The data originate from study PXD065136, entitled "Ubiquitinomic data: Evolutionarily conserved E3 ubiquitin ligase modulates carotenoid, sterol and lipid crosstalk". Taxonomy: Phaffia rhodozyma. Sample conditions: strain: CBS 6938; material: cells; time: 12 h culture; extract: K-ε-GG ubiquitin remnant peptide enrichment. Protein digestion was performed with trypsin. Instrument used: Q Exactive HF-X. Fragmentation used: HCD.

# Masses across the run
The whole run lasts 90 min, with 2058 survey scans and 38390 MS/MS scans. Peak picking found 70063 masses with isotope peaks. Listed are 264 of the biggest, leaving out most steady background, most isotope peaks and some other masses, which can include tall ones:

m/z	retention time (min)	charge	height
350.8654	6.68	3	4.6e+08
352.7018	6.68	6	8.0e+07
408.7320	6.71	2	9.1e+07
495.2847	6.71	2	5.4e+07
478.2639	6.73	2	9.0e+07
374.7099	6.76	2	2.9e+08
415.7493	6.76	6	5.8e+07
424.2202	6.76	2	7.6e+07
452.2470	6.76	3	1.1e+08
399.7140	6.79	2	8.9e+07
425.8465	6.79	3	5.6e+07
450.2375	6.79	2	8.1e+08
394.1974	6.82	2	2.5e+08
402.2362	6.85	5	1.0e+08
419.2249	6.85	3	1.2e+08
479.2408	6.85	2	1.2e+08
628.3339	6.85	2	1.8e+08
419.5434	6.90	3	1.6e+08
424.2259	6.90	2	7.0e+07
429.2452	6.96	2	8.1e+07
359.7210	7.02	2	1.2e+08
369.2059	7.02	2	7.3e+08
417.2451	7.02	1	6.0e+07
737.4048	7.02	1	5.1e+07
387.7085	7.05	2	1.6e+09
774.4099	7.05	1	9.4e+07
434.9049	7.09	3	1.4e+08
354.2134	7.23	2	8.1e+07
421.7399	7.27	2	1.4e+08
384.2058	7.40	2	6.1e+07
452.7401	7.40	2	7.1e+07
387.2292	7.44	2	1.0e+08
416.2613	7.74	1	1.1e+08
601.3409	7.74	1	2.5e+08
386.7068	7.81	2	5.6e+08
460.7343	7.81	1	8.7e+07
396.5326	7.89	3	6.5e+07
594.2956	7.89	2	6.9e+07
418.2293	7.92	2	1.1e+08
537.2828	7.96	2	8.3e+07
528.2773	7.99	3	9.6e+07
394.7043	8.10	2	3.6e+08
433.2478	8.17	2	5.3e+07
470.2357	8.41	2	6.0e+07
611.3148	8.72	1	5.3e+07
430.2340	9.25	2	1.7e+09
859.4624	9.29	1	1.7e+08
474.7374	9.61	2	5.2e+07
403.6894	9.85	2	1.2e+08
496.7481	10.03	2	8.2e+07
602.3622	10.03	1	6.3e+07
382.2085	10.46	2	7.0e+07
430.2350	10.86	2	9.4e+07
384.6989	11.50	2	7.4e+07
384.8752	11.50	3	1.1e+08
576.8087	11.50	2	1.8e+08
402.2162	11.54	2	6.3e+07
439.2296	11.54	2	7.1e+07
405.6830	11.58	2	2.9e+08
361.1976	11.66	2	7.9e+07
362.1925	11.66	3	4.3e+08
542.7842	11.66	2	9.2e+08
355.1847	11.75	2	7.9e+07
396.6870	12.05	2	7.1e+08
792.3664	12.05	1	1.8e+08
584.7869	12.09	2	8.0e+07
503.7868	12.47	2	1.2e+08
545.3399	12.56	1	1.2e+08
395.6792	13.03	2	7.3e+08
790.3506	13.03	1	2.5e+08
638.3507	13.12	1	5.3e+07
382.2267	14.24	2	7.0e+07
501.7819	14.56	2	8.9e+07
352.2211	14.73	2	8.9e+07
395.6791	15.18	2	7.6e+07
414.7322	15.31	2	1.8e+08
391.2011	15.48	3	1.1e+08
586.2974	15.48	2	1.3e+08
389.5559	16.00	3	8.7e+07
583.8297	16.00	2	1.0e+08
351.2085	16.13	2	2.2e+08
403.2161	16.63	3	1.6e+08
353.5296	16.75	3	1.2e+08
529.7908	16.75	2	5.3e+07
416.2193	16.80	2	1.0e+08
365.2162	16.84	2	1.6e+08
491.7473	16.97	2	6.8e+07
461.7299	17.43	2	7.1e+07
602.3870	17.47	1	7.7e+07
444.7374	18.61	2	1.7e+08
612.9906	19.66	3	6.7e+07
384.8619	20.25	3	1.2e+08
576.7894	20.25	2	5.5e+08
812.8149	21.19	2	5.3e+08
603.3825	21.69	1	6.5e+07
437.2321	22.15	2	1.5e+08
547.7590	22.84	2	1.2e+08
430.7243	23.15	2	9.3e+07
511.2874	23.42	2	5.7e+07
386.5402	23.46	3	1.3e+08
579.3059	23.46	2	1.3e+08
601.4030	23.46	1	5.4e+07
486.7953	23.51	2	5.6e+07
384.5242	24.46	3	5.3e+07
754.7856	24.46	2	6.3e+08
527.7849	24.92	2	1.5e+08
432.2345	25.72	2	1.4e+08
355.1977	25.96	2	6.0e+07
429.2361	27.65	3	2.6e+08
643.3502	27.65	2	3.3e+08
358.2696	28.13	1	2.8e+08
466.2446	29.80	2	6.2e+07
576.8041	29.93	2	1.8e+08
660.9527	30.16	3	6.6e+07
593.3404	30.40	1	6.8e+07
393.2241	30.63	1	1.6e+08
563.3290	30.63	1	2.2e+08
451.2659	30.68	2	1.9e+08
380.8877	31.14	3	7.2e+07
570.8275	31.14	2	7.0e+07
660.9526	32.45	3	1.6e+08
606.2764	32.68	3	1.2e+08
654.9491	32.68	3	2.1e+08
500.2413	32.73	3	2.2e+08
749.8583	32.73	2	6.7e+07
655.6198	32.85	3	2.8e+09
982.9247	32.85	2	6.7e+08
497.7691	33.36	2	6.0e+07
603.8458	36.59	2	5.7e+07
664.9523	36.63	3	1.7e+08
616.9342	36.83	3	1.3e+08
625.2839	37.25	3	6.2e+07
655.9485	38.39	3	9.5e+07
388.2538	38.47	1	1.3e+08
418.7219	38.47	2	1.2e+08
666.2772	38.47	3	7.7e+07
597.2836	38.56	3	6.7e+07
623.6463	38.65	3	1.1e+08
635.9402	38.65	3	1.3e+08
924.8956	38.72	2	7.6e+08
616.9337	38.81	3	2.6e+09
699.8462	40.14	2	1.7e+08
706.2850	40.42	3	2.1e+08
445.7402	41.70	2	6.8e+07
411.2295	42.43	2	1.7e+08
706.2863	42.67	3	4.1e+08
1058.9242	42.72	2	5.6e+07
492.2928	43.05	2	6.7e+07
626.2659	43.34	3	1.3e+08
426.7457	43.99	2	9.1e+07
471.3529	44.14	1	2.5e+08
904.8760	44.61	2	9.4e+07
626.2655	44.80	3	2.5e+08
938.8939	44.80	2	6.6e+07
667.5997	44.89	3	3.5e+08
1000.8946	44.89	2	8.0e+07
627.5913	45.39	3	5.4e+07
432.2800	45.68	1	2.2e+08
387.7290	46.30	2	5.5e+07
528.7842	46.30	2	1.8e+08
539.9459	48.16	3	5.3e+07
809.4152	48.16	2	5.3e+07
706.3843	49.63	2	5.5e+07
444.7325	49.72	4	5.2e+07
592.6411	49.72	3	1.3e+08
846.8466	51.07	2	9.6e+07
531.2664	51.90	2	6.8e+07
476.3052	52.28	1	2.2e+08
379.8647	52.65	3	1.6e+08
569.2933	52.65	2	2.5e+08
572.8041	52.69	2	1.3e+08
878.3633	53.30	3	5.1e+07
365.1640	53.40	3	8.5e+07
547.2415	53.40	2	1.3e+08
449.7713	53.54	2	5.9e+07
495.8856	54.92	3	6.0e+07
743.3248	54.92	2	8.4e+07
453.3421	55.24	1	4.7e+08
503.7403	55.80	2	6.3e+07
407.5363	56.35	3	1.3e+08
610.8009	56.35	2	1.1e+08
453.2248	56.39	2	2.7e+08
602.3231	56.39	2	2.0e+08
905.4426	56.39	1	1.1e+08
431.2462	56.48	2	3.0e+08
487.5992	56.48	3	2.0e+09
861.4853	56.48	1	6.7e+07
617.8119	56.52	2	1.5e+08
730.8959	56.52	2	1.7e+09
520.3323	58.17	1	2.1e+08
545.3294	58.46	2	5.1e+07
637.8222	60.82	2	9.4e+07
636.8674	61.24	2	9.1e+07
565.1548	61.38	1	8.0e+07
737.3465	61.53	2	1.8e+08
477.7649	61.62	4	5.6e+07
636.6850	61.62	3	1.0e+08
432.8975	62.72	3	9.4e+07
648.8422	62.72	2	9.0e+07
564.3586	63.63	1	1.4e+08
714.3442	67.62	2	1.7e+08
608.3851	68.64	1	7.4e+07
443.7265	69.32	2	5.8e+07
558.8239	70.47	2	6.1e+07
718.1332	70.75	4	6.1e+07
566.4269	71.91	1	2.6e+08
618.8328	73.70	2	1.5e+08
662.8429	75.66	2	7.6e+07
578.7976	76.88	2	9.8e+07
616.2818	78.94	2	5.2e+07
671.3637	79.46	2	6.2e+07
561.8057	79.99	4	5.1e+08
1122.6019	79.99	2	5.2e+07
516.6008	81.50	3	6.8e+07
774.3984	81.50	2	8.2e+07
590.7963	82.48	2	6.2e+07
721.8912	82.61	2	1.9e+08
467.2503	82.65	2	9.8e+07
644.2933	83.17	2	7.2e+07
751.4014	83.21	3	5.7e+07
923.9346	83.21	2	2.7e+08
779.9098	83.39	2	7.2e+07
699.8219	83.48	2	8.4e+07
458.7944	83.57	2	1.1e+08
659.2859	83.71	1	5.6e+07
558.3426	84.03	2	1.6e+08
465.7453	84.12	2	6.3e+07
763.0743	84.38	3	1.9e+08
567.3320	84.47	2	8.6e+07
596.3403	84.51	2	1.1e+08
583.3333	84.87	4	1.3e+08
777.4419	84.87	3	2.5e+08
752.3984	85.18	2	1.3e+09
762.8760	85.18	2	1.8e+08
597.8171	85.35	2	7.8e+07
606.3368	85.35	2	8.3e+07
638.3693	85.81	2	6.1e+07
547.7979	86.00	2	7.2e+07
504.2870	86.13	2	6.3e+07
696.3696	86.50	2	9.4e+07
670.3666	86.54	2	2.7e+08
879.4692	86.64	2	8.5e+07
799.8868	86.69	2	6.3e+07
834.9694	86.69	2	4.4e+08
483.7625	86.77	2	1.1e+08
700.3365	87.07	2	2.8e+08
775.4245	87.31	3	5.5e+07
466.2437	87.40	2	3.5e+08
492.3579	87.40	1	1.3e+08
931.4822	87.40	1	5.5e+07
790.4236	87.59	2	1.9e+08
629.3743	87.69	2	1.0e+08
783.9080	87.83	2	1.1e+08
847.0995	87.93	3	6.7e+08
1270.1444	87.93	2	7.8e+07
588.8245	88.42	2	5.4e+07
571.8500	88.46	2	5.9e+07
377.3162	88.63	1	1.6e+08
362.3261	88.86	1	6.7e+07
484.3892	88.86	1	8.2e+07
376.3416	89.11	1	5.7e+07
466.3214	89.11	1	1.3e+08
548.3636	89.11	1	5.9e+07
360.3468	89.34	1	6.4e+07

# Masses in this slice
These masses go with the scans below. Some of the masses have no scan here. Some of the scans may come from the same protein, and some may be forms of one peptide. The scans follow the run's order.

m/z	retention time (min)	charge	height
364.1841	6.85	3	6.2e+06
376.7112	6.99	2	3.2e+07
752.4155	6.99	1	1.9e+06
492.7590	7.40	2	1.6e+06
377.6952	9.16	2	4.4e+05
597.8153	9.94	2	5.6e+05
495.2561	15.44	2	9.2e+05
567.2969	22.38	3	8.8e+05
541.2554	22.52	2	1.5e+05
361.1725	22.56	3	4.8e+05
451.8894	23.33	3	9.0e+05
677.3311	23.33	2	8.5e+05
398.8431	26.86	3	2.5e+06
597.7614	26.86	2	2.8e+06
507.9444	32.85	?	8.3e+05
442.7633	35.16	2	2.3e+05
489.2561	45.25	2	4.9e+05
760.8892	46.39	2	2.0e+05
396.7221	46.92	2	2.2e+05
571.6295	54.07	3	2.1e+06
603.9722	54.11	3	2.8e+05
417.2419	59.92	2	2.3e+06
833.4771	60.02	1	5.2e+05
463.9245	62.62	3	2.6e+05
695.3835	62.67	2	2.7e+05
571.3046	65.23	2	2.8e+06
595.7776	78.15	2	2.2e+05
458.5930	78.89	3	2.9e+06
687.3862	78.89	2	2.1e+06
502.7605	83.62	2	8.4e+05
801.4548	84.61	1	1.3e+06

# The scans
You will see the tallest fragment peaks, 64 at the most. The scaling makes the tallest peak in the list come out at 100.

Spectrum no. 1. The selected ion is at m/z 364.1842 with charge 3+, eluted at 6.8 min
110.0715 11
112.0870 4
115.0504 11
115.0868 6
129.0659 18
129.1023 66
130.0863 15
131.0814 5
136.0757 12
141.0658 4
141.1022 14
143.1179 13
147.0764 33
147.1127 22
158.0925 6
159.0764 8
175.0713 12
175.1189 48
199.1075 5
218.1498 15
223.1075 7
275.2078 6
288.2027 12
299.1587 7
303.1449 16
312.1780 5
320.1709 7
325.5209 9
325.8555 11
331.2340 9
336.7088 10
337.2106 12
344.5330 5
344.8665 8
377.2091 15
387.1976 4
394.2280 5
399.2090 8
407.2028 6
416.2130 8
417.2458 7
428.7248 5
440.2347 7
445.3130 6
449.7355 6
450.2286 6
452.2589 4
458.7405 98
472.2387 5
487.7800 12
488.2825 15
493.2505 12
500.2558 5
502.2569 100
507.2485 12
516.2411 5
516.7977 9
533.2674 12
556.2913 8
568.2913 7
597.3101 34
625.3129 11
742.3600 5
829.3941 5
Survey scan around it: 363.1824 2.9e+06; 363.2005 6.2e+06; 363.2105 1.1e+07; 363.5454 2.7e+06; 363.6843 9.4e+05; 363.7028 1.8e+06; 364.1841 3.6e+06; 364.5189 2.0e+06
Annotated peaks:
y8^2+	502.2569
y7^2+	458.7405
y1	175.1189
y5	597.3101
a2	147.0764
y6^2+	377.2091
y8-H2O^2+	493.2505
imm. Y	136.0757
b2	175.0713
imm. H	110.0715
y3	399.2090
y5^2+	299.1587
YR internal	320.1709
y7-NH3^2+	450.2286
y7-H2O^2+	449.7355
SYR internal	407.2028
y1-NH3	158.0925
y4	500.2558
y2	312.1780
PT internal	199.1075
imm. R-NH3	112.0870
Possible identities:
1. SSYRPTSHR 0.99
From: NADPH oxidase (A0A0F7SR79, Phaffia rhodozyma)

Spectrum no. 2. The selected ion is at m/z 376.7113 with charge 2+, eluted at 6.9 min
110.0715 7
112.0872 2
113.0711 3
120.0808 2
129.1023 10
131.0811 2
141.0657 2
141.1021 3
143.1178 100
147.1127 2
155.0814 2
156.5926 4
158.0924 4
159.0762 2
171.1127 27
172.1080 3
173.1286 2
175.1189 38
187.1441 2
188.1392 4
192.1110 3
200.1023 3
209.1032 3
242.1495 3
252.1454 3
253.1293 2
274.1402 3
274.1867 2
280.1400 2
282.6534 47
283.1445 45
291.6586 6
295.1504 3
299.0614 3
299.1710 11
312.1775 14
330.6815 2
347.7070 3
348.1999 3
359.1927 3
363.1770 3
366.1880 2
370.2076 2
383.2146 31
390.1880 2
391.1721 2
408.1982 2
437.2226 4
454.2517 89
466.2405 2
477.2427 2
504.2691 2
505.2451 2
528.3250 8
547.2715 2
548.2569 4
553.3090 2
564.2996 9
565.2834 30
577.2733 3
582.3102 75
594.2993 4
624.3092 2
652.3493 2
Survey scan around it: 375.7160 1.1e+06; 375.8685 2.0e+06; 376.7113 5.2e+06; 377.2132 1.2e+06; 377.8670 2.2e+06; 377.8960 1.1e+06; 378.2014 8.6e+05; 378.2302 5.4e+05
Annotated peaks:
a2	143.1178
y4	454.2517
y5	582.3102
y5-NH3^2+	283.1445
y1	175.1189
y3	383.2146
y5-NH3	565.2834
b2	171.1127
y2	312.1775
b3	299.1710
imm. H	110.0715
y5^2+	291.6586
y1-NH3	158.0924
y4-NH3	437.2226
y2-NH3	295.1504
AH internal	209.1032
y6^2+	348.1999
QA internal	200.1023
LQ internal	242.1495
QA-CO internal	172.1080
b4	370.2076
imm. R-NH3	112.0872
y3-NH3	366.1880
AAH internal	280.1400
QAAH internal	408.1982
Possible identities:
1. GLQAAHR 0.99
From: Zinc finger, C2H2 (A0A0F7SQL7, Phaffia rhodozyma)

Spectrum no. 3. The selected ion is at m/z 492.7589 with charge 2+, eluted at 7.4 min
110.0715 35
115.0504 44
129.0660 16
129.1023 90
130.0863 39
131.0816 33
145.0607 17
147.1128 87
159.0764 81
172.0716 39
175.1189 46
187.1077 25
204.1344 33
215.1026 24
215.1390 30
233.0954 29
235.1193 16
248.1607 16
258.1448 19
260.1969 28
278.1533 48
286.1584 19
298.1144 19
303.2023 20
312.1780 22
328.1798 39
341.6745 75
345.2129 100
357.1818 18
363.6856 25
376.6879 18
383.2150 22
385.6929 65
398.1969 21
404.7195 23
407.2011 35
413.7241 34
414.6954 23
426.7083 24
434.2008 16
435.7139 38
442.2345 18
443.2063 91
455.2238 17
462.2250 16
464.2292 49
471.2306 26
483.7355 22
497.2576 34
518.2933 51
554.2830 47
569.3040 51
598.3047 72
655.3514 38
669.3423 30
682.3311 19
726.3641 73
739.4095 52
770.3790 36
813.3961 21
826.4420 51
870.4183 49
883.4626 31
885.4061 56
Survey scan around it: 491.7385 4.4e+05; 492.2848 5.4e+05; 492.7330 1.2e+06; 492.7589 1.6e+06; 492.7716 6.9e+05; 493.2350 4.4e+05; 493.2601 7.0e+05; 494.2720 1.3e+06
Annotated peaks:
y3	345.2129
y1-H2O	129.1023
y1	147.1128
b2	159.0764
y7	739.4095
y8	826.4420
y5	569.3040
y1-NH3	130.0863
imm. H	110.0715
y8^2+	413.7241
a2	131.0816
y9	883.4626
y8-H2O^2+	404.7195
SGL internal	258.1448
y9^2+	442.2345
y2	248.1607
Possible identities:
1. TGSGLSHPTK 0.99
From: Sister chromatid cohesion complex Cohesin, subunit PDS5 (A0A0F7SSF6, Phaffia rhodozyma)

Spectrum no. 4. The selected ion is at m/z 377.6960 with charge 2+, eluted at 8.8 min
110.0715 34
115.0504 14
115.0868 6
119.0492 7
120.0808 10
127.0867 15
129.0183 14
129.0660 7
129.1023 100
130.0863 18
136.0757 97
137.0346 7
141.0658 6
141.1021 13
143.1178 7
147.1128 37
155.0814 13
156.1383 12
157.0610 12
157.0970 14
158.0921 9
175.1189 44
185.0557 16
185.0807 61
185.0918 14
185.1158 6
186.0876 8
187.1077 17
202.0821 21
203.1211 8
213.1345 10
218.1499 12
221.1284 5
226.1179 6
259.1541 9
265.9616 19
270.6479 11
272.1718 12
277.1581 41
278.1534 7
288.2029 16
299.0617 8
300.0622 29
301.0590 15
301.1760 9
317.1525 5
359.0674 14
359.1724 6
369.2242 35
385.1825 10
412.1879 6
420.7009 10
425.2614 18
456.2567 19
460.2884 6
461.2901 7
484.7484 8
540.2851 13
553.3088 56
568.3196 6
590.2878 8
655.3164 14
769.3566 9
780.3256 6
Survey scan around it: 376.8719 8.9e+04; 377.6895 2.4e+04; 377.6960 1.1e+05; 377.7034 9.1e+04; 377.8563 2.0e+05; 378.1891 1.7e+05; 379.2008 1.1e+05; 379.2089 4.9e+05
Annotated peaks:
y5	553.3088
y1	175.1189
y5^2+	277.1581
y3	369.2242
b2	202.0821
y4	456.2567
b2-NH3	185.0557
y2	272.1718
y1-NH3	158.0921
Possible identities:
1. SNPSPPR 0.98
From: Serine/threonine-protein phosphatase (A0A0F7SLN0, Phaffia rhodozyma)
Further peaks fit a co-eluting peptide: YKANDDHIR/3 at m/z 377.86, with y2 288.2029, y3 425.2614, y4 540.2851, y5 655.3164, y6 769.3566

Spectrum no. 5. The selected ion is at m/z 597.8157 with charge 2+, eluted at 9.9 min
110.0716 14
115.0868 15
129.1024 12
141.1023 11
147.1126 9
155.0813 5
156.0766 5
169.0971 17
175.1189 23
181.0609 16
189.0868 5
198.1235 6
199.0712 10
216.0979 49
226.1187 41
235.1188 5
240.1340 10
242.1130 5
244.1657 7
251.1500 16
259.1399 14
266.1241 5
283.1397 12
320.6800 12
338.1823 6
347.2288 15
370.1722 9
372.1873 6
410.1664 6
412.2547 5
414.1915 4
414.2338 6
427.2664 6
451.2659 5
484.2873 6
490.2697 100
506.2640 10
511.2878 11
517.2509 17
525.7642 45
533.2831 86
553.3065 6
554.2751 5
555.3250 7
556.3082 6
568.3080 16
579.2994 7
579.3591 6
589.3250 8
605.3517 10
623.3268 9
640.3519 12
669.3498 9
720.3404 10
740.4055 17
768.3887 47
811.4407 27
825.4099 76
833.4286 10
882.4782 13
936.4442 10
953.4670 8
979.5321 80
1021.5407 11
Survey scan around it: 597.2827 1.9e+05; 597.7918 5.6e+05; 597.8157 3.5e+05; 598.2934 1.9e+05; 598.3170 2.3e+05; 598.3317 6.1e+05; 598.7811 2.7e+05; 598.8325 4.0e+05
Annotated peaks:
y10^2+	490.2697
y10	979.5321
b2	216.0979
y8	811.4407
y7	740.4055
imm. H	110.0716
y9	882.4782
y1-H2O	129.1024
b2-NH3	199.0712
PAA internal	240.1340
y1	147.1126
y5	555.3250
SHI internal	338.1823
y4	484.2873
Possible identities:
1. SQPAAGQASHIK 0.99
From: NADPH oxidase (A0A0F7SR79, Phaffia rhodozyma)

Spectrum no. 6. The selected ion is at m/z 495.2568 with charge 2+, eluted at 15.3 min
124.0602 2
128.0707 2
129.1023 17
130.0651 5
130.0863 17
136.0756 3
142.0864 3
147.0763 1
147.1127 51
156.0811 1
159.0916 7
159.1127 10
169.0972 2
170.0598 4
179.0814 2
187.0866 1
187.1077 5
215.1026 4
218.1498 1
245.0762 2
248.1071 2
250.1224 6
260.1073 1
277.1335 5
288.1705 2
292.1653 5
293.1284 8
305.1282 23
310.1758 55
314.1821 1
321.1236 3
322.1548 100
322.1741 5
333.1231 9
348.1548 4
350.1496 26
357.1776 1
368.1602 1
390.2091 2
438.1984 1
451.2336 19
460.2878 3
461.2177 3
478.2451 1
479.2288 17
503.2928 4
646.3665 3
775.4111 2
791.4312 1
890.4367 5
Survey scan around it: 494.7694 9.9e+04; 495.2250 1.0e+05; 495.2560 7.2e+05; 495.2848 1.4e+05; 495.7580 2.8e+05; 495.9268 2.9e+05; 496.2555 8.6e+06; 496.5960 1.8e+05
Annotated peaks:
y1	147.1127
y1-NH3	130.0863
y1-H2O	129.1023
imm. W	159.0916
a2	187.1077
y6	890.4367
b2	215.1026
y3	460.2878
y4	646.3665
y5	775.4111
y2	218.1498
Possible identities:
1. VDEWK(+114.04)AK 0.99
From: NADPH oxidase (A0A0F7SR79, Phaffia rhodozyma)

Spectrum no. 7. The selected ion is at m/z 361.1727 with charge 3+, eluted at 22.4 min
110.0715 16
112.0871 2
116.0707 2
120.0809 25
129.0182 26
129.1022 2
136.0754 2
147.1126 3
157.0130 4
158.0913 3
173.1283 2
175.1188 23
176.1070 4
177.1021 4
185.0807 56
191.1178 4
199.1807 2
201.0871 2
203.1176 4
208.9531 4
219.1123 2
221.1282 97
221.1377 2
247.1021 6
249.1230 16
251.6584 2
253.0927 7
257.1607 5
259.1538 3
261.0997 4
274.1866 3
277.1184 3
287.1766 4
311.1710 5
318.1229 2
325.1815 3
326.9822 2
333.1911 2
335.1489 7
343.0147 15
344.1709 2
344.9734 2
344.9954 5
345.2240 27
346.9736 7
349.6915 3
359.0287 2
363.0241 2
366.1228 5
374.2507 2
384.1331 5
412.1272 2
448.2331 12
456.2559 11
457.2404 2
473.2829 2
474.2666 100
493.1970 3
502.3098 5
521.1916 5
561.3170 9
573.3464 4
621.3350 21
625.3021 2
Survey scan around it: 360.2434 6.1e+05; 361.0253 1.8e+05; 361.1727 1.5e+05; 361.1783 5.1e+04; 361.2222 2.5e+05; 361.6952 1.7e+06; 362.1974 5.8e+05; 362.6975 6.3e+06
Annotated peaks:
y1	175.1188
imm. H	110.0715
y3	448.2331
y4	561.3170
y2	335.1489
b2	253.0927
b3	384.1331
b3-H2O	366.1228
b4	521.1916
b4^2+	261.0997
y5^2+	349.6915
y1-NH3	158.0913
a4	493.1970
y2-NH3	318.1229
imm. R-NH3	112.0871
Possible identities:
1. HDMHLIC(+57.02)R 0.99
From: Serine/threonine-protein phosphatase (A0A0F7SLN0, Phaffia rhodozyma)

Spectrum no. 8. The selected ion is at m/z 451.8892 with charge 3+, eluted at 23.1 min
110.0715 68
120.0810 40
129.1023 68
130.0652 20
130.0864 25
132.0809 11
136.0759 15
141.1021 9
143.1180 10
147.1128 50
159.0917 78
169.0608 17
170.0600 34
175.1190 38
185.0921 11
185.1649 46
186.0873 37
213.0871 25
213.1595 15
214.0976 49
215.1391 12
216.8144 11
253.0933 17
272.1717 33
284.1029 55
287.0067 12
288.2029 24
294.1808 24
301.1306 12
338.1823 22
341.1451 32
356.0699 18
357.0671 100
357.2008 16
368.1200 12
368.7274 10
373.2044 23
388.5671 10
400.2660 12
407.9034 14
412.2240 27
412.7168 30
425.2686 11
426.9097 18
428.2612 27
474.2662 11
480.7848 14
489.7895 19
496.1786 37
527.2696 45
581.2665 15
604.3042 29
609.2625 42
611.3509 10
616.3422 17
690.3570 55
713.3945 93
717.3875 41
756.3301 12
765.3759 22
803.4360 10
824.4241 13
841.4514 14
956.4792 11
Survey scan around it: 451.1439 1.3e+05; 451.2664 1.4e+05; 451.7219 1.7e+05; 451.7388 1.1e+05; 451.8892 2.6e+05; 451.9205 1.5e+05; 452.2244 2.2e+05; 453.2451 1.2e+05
Annotated peaks:
y6	713.3945
imm. W	159.0917
b2-NH3	284.1029
y9^2+	527.2696
y1	175.1190
b4-NH3	496.1786
y2	272.1717
PDQ internal	341.1451
y7-NH3^2+	412.7168
y7-H2O^2+	412.2240
y5	616.3422
y6^2+	357.2008
b10-H2O^2+	581.2665
y7	841.4514
y7-NH3	824.4241
b2	301.1306
y3	400.2660
y8	956.4792
Possible identities:
1. WNPDQPSEKPR 0.99
From: Succinate dehydrogenase [ubiquinone] iron-sulfur subunit, mitochondrial (A0A0F7SFL9, Phaffia rhodozyma)

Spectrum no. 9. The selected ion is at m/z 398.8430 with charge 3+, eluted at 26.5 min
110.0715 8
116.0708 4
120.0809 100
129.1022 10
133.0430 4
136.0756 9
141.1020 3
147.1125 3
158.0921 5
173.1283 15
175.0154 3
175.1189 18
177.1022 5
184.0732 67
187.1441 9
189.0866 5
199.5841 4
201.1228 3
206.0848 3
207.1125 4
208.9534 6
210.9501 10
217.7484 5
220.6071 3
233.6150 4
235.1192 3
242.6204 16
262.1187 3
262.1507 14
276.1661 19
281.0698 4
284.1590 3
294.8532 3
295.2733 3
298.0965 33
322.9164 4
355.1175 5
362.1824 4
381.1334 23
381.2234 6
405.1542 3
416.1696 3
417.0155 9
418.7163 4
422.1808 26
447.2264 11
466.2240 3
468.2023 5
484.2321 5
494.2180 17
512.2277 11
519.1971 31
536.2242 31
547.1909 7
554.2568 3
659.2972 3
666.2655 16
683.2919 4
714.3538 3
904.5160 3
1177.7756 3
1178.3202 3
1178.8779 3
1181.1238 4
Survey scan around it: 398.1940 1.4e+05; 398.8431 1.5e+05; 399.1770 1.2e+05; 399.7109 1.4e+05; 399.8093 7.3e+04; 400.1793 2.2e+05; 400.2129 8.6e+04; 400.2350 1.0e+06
Annotated peaks:
imm. F	120.0809
b2	298.0965
y4	536.2242
y4-NH3	519.1971
y3	422.1808
b3-H2O	381.1334
y1	175.1189
b4-H2O	494.2180
y5-NH3	666.2655
y2	262.1507
b4	512.2277
imm. H	110.0715
y1-NH3	158.0921
a4	484.2321
a1	133.0430
y5	683.2919
b5	659.2972
y3-NH3	405.1542
FN internal	262.1187
Possible identities:
1. C(+57.02)HTIFNC(+57.02)SR 0.99
From: Succinate dehydrogenase [ubiquinone] iron-sulfur subunit, mitochondrial (A0A0F7SFL9, Phaffia rhodozyma)

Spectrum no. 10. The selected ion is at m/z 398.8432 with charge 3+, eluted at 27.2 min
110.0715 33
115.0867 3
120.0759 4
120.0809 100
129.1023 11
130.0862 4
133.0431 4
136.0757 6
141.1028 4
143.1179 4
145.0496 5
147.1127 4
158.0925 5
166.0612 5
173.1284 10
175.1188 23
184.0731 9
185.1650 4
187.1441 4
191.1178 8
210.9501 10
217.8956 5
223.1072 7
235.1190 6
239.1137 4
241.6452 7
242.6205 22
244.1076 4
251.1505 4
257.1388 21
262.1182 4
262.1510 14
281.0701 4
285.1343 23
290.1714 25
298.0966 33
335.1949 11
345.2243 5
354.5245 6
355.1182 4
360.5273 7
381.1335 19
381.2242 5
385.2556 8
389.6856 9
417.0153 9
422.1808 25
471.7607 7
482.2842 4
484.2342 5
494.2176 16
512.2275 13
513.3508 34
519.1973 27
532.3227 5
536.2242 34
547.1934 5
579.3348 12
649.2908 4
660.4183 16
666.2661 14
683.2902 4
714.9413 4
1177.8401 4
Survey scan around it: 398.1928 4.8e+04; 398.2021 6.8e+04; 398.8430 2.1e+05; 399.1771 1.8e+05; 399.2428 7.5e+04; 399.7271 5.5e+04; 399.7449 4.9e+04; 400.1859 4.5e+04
The same precursor as scan 9. Recurring here: scan 9's b2, b4, y1, y2, y3, y4 and y5.
Annotated peaks:
imm. F	120.0809
y4	536.2242
imm. H	110.0715
b2	298.0966
y4-NH3	519.1973
y3	422.1808
y1	175.1188
b3-H2O	381.1335
b4-H2O	494.2176
y5-NH3	666.2661
y2	262.1510
b4	512.2275
y6-H2O^2+	389.6856
y1-NH3	158.0925
a4	484.2342
a1	133.0431
y5	683.2902
FN internal	262.1182
HT internal	239.1137
Possible identities:
1. C(+57.02)HTIFNC(+57.02)SR 0.99
From: Succinate dehydrogenase [ubiquinone] iron-sulfur subunit, mitochondrial (A0A0F7SFL9, Phaffia rhodozyma)

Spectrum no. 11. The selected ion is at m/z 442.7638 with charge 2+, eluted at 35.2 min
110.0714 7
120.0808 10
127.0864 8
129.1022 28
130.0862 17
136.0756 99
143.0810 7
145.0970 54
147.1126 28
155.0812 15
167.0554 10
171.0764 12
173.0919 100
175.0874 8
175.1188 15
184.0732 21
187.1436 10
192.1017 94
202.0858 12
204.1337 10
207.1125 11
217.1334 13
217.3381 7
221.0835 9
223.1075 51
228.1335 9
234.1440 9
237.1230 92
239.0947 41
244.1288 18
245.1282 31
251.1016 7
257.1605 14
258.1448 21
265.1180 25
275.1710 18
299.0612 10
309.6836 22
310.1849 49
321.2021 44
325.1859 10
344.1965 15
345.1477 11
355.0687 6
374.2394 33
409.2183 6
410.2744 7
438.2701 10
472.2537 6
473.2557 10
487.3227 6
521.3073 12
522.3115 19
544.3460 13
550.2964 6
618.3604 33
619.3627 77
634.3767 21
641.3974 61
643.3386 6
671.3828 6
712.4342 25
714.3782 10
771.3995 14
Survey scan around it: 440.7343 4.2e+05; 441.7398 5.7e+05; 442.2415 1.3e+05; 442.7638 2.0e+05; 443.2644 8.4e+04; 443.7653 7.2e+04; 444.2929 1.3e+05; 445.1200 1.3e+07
Annotated peaks:
b2	173.0919
y7	641.3974
a2	145.0970
y7^2+	321.2021
y4	374.2394
y1-H2O	129.1022
y1	147.1126
y8	712.4342
b3	244.1288
y1-NH3	130.0862
b2-H2O	155.0812
y6	544.3460
PGLGI internal	438.2701
PGLG internal	325.1859
y2	204.1337
GLG internal	228.1335
y5	487.3227
b7-H2O	550.2964
Possible identities:
1. TAAPGLGIGK 0.99
From: Zinc finger, C2H2 (A0A0F7SQL7, Phaffia rhodozyma)

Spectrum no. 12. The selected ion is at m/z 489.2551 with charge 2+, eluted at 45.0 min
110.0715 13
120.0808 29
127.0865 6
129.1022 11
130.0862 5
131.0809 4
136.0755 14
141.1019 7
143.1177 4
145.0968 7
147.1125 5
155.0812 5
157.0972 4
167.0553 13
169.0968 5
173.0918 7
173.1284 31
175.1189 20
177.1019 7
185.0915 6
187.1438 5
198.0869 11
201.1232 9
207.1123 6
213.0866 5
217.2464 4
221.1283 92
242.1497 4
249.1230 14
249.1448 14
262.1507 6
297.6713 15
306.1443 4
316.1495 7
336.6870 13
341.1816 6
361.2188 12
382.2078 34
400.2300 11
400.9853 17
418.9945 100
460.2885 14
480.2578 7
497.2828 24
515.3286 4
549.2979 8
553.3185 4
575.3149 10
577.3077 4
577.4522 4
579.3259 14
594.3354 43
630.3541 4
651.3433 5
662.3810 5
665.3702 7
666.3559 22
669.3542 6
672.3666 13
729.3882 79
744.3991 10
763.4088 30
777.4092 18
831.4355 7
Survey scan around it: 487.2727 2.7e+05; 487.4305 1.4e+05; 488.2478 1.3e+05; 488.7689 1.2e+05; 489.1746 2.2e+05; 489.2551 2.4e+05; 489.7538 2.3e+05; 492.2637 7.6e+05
Annotated peaks:
a2	221.1283
y7	729.3882
imm. F	120.0808
y1	175.1189
y4	460.2885
b2	249.1230
y6	672.3666
y6^2+	336.6870
y3	361.2188
y5	575.3149
y2	262.1507
b3	306.1443
Possible identities:
1. TFGPDVVSR 0.99
From: a variant or close relative of Serine/threonine-protein phosphatase (A0A0F7SLN0, Phaffia rhodozyma)

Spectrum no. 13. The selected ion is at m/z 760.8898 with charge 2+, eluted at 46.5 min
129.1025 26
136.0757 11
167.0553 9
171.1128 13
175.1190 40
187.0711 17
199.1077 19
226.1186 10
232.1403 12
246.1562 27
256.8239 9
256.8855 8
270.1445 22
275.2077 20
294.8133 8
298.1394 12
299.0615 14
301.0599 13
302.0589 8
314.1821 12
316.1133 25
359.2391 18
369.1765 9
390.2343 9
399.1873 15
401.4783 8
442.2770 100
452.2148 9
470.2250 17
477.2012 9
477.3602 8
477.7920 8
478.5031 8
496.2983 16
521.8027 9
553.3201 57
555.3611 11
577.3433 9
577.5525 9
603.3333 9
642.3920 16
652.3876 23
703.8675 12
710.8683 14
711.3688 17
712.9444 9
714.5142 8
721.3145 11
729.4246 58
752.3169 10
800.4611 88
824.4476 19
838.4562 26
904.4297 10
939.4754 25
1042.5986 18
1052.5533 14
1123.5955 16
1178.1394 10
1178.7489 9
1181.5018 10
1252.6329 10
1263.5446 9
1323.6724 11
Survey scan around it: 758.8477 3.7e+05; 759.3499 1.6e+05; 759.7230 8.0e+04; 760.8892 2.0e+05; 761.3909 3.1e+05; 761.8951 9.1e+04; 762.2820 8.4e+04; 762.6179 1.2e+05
Annotated peaks:
y4	442.2770
y8	800.4611
y7	729.4246
y1	175.1190
b3	316.1133
y9	1042.5986
b2	187.0711
y6	642.3920
y2	232.1403
b5	721.3145
imm. Y	136.0757
y5	555.3611
y9^2+	521.8027
y10^2+	603.3333
Possible identities:
1. ADEYK(+114.04)ASSIPLGR 0.99
From: NADPH oxidase (A0A0F7SR79, Phaffia rhodozyma)

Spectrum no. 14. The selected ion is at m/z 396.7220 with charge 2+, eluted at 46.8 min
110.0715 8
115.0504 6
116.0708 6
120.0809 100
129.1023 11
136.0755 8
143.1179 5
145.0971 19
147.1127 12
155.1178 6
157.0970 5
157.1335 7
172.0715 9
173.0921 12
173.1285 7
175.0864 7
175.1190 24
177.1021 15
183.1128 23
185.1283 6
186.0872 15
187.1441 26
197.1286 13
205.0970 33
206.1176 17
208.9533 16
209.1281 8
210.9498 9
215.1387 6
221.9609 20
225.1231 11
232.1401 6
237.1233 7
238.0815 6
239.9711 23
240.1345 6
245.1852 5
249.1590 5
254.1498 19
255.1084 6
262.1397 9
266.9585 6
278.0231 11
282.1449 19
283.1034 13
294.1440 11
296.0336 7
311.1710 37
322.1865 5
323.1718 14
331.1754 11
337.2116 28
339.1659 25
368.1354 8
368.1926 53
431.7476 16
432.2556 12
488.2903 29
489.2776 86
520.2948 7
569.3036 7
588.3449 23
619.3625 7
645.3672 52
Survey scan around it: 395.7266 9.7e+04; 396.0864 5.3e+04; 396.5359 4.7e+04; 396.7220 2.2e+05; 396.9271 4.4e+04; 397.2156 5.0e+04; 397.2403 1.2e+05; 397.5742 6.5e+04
Annotated peaks:
imm. F	120.0809
y5	489.2776
y7	645.3672
b2	205.0970
y1	175.1190
y6	588.3449
a2	177.1021
y4	432.2556
y2	232.1401
Possible identities:
1. FGVGSIGR 0.99
From: Serine/threonine-protein phosphatase (A0A0F7SLN0, Phaffia rhodozyma)

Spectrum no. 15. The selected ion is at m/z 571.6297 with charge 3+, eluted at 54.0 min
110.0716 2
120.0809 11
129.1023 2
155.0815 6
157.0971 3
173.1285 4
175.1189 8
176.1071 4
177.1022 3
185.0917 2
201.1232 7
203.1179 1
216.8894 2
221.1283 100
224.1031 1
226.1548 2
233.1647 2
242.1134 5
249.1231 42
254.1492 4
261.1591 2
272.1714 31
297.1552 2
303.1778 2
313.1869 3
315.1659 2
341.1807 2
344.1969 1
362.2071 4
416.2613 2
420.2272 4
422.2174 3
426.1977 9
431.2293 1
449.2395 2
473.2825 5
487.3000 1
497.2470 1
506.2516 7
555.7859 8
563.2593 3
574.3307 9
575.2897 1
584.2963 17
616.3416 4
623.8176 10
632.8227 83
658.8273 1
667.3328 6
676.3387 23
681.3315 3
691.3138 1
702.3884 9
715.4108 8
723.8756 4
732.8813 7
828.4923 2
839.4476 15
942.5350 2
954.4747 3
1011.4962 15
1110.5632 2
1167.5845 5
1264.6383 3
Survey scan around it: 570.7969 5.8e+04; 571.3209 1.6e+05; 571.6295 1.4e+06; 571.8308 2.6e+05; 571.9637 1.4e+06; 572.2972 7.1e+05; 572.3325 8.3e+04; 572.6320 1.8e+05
Annotated peaks:
a2	221.1283
y12^2+	632.8227
b2	249.1231
y13^2+	676.3387
y11^2+	584.2963
y7	839.4476
b10	1011.4962
imm. F	120.0809
y12-H2O^2+	623.8176
y5	574.3307
PGVGD internal	426.1977
b7	702.3884
y10^2+	555.7859
y1	175.1189
b10^2+	506.2516
y14^2+	732.8813
PG internal	155.0815
y13-H2O^2+	667.3328
y11	1167.5845
y4	473.2825
SPG internal	242.1134
y14-H2O^2+	723.8756
b3	362.2071
y7^2+	420.2272
PGV internal	254.1492
y8	954.4747
GV internal	157.0971
y12	1264.6383
PGVGDH internal	563.2593
FL-CO internal	233.1647
y2	303.1778
y10	1110.5632
GV-CO internal	129.1023
imm. H	110.0716
FL internal	261.1591
SPGV internal	341.1807
y3	416.2613
SP internal	185.0917
b4	449.2395
SPG-H2O internal	224.1031
y11-H2O^2+	575.2897
b10-H2O^2+	497.2470
b4-H2O	431.2293
b3-H2O	344.1969
Possible identities:
1. TFLSPGVGDHQTGLQR 0.99
From: NADPH oxidase (A0A0F7SR79, Phaffia rhodozyma)
Further peaks fit a co-eluting peptide: VTNIVEAAAVR/2 at m/z 571.83, with b2 201.1232, b3 315.1659, y5 487.3000, y6 616.3416, y7 715.4108, y8 828.4923, y9 942.5350

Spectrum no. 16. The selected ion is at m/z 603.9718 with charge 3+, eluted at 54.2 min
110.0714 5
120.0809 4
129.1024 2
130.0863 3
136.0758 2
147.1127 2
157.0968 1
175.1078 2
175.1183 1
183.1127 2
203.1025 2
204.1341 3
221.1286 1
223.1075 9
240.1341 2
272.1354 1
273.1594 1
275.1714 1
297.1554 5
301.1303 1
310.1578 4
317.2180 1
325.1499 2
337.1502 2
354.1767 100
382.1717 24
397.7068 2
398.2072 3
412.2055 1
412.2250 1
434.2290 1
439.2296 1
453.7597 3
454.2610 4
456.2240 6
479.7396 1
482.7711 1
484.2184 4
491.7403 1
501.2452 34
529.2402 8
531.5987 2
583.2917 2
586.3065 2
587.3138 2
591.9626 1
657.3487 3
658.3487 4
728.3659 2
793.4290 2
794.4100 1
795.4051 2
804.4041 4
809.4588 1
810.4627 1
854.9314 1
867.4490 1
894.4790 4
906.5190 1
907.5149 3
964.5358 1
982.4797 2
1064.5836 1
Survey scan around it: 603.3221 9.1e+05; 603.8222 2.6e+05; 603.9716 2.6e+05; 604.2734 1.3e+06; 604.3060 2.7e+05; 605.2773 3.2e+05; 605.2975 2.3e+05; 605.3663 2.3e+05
Annotated peaks: none
Possible identities: none found

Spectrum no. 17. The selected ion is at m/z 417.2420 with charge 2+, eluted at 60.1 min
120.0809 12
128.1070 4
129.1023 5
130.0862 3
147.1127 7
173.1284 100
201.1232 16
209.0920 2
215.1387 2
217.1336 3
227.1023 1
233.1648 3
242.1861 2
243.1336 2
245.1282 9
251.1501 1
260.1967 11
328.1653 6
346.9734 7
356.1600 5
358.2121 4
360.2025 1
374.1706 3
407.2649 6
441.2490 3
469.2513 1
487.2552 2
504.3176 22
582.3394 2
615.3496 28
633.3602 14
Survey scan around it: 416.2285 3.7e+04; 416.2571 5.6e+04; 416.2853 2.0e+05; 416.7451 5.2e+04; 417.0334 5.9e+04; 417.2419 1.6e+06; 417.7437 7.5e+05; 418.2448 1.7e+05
Annotated peaks:
a2	173.1284
y5-H2O	615.3496
y4	504.3176
b2	201.1232
y5	633.3602
imm. F	120.0809
y2	260.1967
PF internal	245.1282
y1	147.1127
y3	407.2649
y1-H2O	129.1023
EPF-H2O internal	356.1600
PFL internal	358.2121
PF-CO internal	217.1336
y1-NH3	130.0862
EPF internal	374.1706
y2-H2O	242.1861
IE-CO internal	215.1387
IEPF internal	487.2552
IE internal	243.1336
EP-H2O internal	209.0920
EP internal	227.1023
Possible identities:
1. SIEPFLK 0.99
From: Succinate dehydrogenase [ubiquinone] iron-sulfur subunit, mitochondrial (A0A0F7SFL9, Phaffia rhodozyma)

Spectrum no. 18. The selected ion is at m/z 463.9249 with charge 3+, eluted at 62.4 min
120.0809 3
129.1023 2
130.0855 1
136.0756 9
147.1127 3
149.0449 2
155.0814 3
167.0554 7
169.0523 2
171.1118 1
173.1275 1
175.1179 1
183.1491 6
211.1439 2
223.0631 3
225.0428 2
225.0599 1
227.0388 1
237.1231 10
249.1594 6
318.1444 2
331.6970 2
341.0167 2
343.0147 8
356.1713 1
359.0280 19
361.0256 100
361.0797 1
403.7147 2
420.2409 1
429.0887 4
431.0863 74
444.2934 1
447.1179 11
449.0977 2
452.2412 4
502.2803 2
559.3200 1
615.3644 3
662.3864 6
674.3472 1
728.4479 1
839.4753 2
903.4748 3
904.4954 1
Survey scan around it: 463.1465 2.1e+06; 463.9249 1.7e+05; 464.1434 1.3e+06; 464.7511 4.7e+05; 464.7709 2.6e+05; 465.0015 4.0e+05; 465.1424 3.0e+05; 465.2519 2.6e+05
Annotated peaks:
imm. Y	136.0756
a2	249.1594
y7^2+	452.2412
y1	147.1127
y7	903.4748
y7-CH4SO	839.4753
y1-H2O	129.1023
y6^2+	403.7147
y1-NH3	130.0855
y7-CH4SO^2+	420.2409
Possible identities:
1. IYPLPHM(+15.99)YIVK 0.90
From: Succinate dehydrogenase [ubiquinone] iron-sulfur subunit, mitochondrial (A0A0F7SFL9, Phaffia rhodozyma)

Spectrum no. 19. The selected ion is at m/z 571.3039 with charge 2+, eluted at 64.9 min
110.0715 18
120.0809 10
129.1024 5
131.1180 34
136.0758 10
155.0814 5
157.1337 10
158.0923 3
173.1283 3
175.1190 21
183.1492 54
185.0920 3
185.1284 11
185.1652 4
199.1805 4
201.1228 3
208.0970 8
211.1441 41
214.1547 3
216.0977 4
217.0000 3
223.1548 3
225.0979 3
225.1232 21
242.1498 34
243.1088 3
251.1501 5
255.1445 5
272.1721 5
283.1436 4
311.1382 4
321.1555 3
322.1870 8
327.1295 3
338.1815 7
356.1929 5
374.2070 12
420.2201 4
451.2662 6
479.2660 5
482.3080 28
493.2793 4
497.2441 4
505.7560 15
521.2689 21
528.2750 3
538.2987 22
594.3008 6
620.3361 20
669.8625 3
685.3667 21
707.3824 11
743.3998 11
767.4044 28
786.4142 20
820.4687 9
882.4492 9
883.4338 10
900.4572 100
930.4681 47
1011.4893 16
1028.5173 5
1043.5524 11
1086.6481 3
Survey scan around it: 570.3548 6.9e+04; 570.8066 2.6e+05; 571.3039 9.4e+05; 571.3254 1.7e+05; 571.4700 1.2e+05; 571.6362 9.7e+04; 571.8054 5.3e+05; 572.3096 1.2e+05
Annotated peaks:
y7	900.4572
b2	242.1498
y4	538.2987
y4-NH3	521.2689
b2-NH3	225.1232
y1	175.1190
y5	685.3667
y6	786.4142
y8-NH3	1011.4893
y8-H2O^2+	505.7560
y7-NH3	883.4338
imm. Y	136.0758
imm. F	120.0809
y7-H2O	882.4492
y2	338.1815
y3	451.2662
y8	1028.5173
b3	356.1929
NT internal	216.0977
y2-NH3	321.1555
SL-CO internal	173.1283
QN internal	243.1088
y1-NH3	158.0923
SL internal	201.1228
a2	214.1547
Possible identities:
1. LQNTFSLYR 0.99
From: Succinate dehydrogenase [ubiquinone] iron-sulfur subunit, mitochondrial (A0A0F7SFL9, Phaffia rhodozyma)

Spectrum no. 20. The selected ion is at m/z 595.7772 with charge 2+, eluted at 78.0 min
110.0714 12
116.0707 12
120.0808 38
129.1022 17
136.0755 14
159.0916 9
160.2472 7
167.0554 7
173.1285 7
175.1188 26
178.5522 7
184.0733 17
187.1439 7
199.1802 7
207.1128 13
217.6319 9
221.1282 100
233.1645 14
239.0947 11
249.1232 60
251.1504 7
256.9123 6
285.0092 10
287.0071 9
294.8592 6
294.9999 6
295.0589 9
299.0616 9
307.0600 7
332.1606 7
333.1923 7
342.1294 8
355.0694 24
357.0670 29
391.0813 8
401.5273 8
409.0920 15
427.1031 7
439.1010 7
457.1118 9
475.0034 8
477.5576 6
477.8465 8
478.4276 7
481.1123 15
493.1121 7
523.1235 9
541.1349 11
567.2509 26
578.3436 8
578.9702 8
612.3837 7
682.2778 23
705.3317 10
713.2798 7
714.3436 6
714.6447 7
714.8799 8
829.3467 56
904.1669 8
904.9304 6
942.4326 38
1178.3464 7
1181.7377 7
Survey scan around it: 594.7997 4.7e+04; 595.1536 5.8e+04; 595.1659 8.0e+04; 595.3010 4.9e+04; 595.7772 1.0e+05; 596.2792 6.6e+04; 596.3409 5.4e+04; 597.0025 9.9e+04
Annotated peaks:
a2	221.1282
b2	249.1232
y6	829.3467
imm. F	120.0808
y7	942.4326
y4	567.2509
y1	175.1188
y5	682.2778
imm. Y	136.0755
Possible identities:
1. TFIFDYNDR 0.99
From: Ste11alpha protein (A0A0F7SRD2, Phaffia rhodozyma)

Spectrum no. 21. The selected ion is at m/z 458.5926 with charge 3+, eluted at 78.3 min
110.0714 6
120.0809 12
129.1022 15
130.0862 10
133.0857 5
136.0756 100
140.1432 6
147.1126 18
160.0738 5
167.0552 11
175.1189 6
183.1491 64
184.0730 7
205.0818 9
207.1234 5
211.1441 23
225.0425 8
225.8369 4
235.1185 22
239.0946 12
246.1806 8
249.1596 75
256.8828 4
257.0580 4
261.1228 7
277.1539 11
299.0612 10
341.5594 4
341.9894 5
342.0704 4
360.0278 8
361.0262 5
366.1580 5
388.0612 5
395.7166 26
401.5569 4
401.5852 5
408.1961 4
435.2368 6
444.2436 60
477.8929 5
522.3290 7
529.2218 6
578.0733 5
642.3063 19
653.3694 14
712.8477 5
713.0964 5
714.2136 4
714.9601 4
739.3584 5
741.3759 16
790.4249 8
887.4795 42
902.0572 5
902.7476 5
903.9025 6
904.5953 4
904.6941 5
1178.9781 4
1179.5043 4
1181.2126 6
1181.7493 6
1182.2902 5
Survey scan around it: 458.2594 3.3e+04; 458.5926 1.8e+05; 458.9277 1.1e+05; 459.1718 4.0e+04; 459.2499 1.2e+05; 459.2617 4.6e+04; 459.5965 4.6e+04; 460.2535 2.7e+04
Relative to scan 18, the neutral mass is about 16.00 Da lighter. The peaks in common include that scan's y1. Moved by the same mass, divided by the ion's charge: that scan's y6^2+ to 395.7166, y7 to 887.4795, y7^2+ to 444.2436.
Annotated peaks:
imm. Y	136.0756
a2	249.1596
PL-CO internal	183.1491
y7^2+	444.2436
y7	887.4795
y6^2+	395.7166
PL internal	211.1441
PH internal	235.1185
PHMYI internal	642.3063
y1	147.1126
PHMYIV internal	741.3759
y1-H2O	129.1022
y5	653.3694
b2	277.1539
y1-NH3	130.0862
y6	790.4249
y2	246.1806
y4	522.3290
YP internal	261.1228
imm. H	110.0714
PHMY internal	529.2218
PH-CO internal	207.1234
PLPHMY internal	739.3584
PHM internal	366.1580
MYI internal	408.1961
Possible identities:
1. IYPLPHMYIVK 0.99
From: Succinate dehydrogenase [ubiquinone] iron-sulfur subunit, mitochondrial (A0A0F7SFL9, Phaffia rhodozyma)

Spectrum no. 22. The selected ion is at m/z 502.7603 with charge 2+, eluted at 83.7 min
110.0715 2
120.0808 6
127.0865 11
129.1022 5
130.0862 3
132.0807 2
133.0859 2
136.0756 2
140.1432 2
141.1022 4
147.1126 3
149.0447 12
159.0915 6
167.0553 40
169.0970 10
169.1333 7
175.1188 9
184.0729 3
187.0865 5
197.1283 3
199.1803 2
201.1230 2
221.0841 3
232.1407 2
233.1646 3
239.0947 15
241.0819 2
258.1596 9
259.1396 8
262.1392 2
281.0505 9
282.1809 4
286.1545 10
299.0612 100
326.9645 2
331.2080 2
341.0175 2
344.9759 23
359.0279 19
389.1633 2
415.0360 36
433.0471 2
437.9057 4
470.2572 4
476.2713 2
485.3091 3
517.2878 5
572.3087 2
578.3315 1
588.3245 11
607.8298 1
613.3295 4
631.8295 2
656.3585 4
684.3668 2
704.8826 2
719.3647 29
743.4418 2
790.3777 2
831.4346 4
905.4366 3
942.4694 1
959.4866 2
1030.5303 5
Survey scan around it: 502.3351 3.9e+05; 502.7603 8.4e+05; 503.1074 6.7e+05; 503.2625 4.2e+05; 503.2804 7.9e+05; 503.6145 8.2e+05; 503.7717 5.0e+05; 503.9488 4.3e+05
Annotated peaks:
y6	719.3647
y5	588.3245
b2	286.1545
a2	258.1596
y1	175.1188
imm. W	159.0915
y4	517.2878
y7	905.4366
y3	331.2080
y2	232.1407
Possible identities:
1. VWMAWVGR 0.99
From: Sister chromatid cohesion complex Cohesin, subunit PDS5 (A0A0F7SSF6, Phaffia rhodozyma)
Further peaks fit a co-eluting peptide: VPPAIAQFAHTLDK/3 at m/z 503.28, with y1 147.1126, b2 197.1283, y2 262.1392, y4 476.2713, y5 613.3295, y6 684.3668, y7 831.4346, y8 959.4866, y9 1030.5303

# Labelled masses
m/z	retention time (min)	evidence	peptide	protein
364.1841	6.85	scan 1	SSYRPTSHR	NADPH oxidase (A0A0F7SR79)
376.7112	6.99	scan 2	GLQAAHR	Zinc finger, C2H2 (A0A0F7SQL7)
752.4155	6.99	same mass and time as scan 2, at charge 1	GLQAAHR	Zinc finger, C2H2 (A0A0F7SQL7)
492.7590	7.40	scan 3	TGSGLSHPTK	Sister chromatid cohesion complex Cohesin, subunit PDS5 (A0A0F7SSF6)
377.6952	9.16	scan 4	SNPSPPR	Serine/threonine-protein phosphatase (A0A0F7SLN0)
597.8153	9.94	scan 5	SQPAAGQASHIK	NADPH oxidase (A0A0F7SR79)
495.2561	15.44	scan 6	VDEWK(+114.04)AK	NADPH oxidase (A0A0F7SR79)
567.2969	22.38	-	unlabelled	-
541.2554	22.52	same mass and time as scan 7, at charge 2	HDMHLIC(+57.02)R	Serine/threonine-protein phosphatase (A0A0F7SLN0)
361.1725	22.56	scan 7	HDMHLIC(+57.02)R	Serine/threonine-protein phosphatase (A0A0F7SLN0)
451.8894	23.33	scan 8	WNPDQPSEKPR	Succinate dehydrogenase [ubiquinone] iron-sulfur subunit, mitochondrial (A0A0F7SFL9)
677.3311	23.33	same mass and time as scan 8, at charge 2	WNPDQPSEKPR	Succinate dehydrogenase [ubiquinone] iron-sulfur subunit, mitochondrial (A0A0F7SFL9)
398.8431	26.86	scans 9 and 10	C(+57.02)HTIFNC(+57.02)SR	Succinate dehydrogenase [ubiquinone] iron-sulfur subunit, mitochondrial (A0A0F7SFL9)
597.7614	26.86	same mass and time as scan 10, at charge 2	C(+57.02)HTIFNC(+57.02)SR	Succinate dehydrogenase [ubiquinone] iron-sulfur subunit, mitochondrial (A0A0F7SFL9)
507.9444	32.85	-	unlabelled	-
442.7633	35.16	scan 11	TAAPGLGIGK	Zinc finger, C2H2 (A0A0F7SQL7)
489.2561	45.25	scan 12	TFGPDVVSR	a variant or close relative of Serine/threonine-protein phosphatase (A0A0F7SLN0)
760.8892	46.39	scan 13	ADEYK(+114.04)ASSIPLGR	NADPH oxidase (A0A0F7SR79)
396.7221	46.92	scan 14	FGVGSIGR	Serine/threonine-protein phosphatase (A0A0F7SLN0)
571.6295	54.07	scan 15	TFLSPGVGDHQTGLQR	NADPH oxidase (A0A0F7SR79)
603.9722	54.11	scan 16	unlabelled	-
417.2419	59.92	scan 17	SIEPFLK	Succinate dehydrogenase [ubiquinone] iron-sulfur subunit, mitochondrial (A0A0F7SFL9)
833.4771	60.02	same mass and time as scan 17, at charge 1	SIEPFLK	Succinate dehydrogenase [ubiquinone] iron-sulfur subunit, mitochondrial (A0A0F7SFL9)
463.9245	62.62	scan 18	IYPLPHM(+15.99)YIVK	Succinate dehydrogenase [ubiquinone] iron-sulfur subunit, mitochondrial (A0A0F7SFL9)
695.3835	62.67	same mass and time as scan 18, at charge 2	IYPLPHM(+15.99)YIVK	Succinate dehydrogenase [ubiquinone] iron-sulfur subunit, mitochondrial (A0A0F7SFL9)
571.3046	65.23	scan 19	LQNTFSLYR	Succinate dehydrogenase [ubiquinone] iron-sulfur subunit, mitochondrial (A0A0F7SFL9)
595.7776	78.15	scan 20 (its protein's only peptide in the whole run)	TFIFDYNDR	Ste11alpha protein (A0A0F7SRD2) (rests on one peptide)
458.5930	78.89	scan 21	IYPLPHMYIVK	Succinate dehydrogenase [ubiquinone] iron-sulfur subunit, mitochondrial (A0A0F7SFL9)
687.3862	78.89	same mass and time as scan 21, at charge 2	IYPLPHMYIVK	Succinate dehydrogenase [ubiquinone] iron-sulfur subunit, mitochondrial (A0A0F7SFL9)
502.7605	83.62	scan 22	VWMAWVGR	Sister chromatid cohesion complex Cohesin, subunit PDS5 (A0A0F7SSF6)
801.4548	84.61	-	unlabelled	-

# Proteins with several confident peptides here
- Scans 1, 5, 6, 13 and 15: 5 peptides of NADPH oxidase (A0A0F7SR79, Phaffia rhodozyma). These scans cover residues 243-262, 330-341, 491-506 and 559-567 of its 761 residues.
- Scans 2 and 11: 2 peptides of Zinc finger, C2H2 (A0A0F7SQL7, Phaffia rhodozyma). These scans cover residues 104-113 and 201-207 of its 455 residues.
- Scans 3 and 22: 2 peptides of Sister chromatid cohesion complex Cohesin, subunit PDS5 (A0A0F7SSF6, Phaffia rhodozyma). These scans cover residues 128-137 and 398-405 of its 1370 residues.
- Scans 4, 7, 12 and 14: 4 peptides of Serine/threonine-protein phosphatase (A0A0F7SLN0, Phaffia rhodozyma) or of its close relatives.
- Scans 8, 9, 10, 17, 18, 19 and 21: 5 peptides of Succinate dehydrogenase [ubiquinone] iron-sulfur subunit, mitochondrial (A0A0F7SFL9, Phaffia rhodozyma). These scans cover residues 59-69, 139-149, 164-170 and 244-261 of its 285 residues.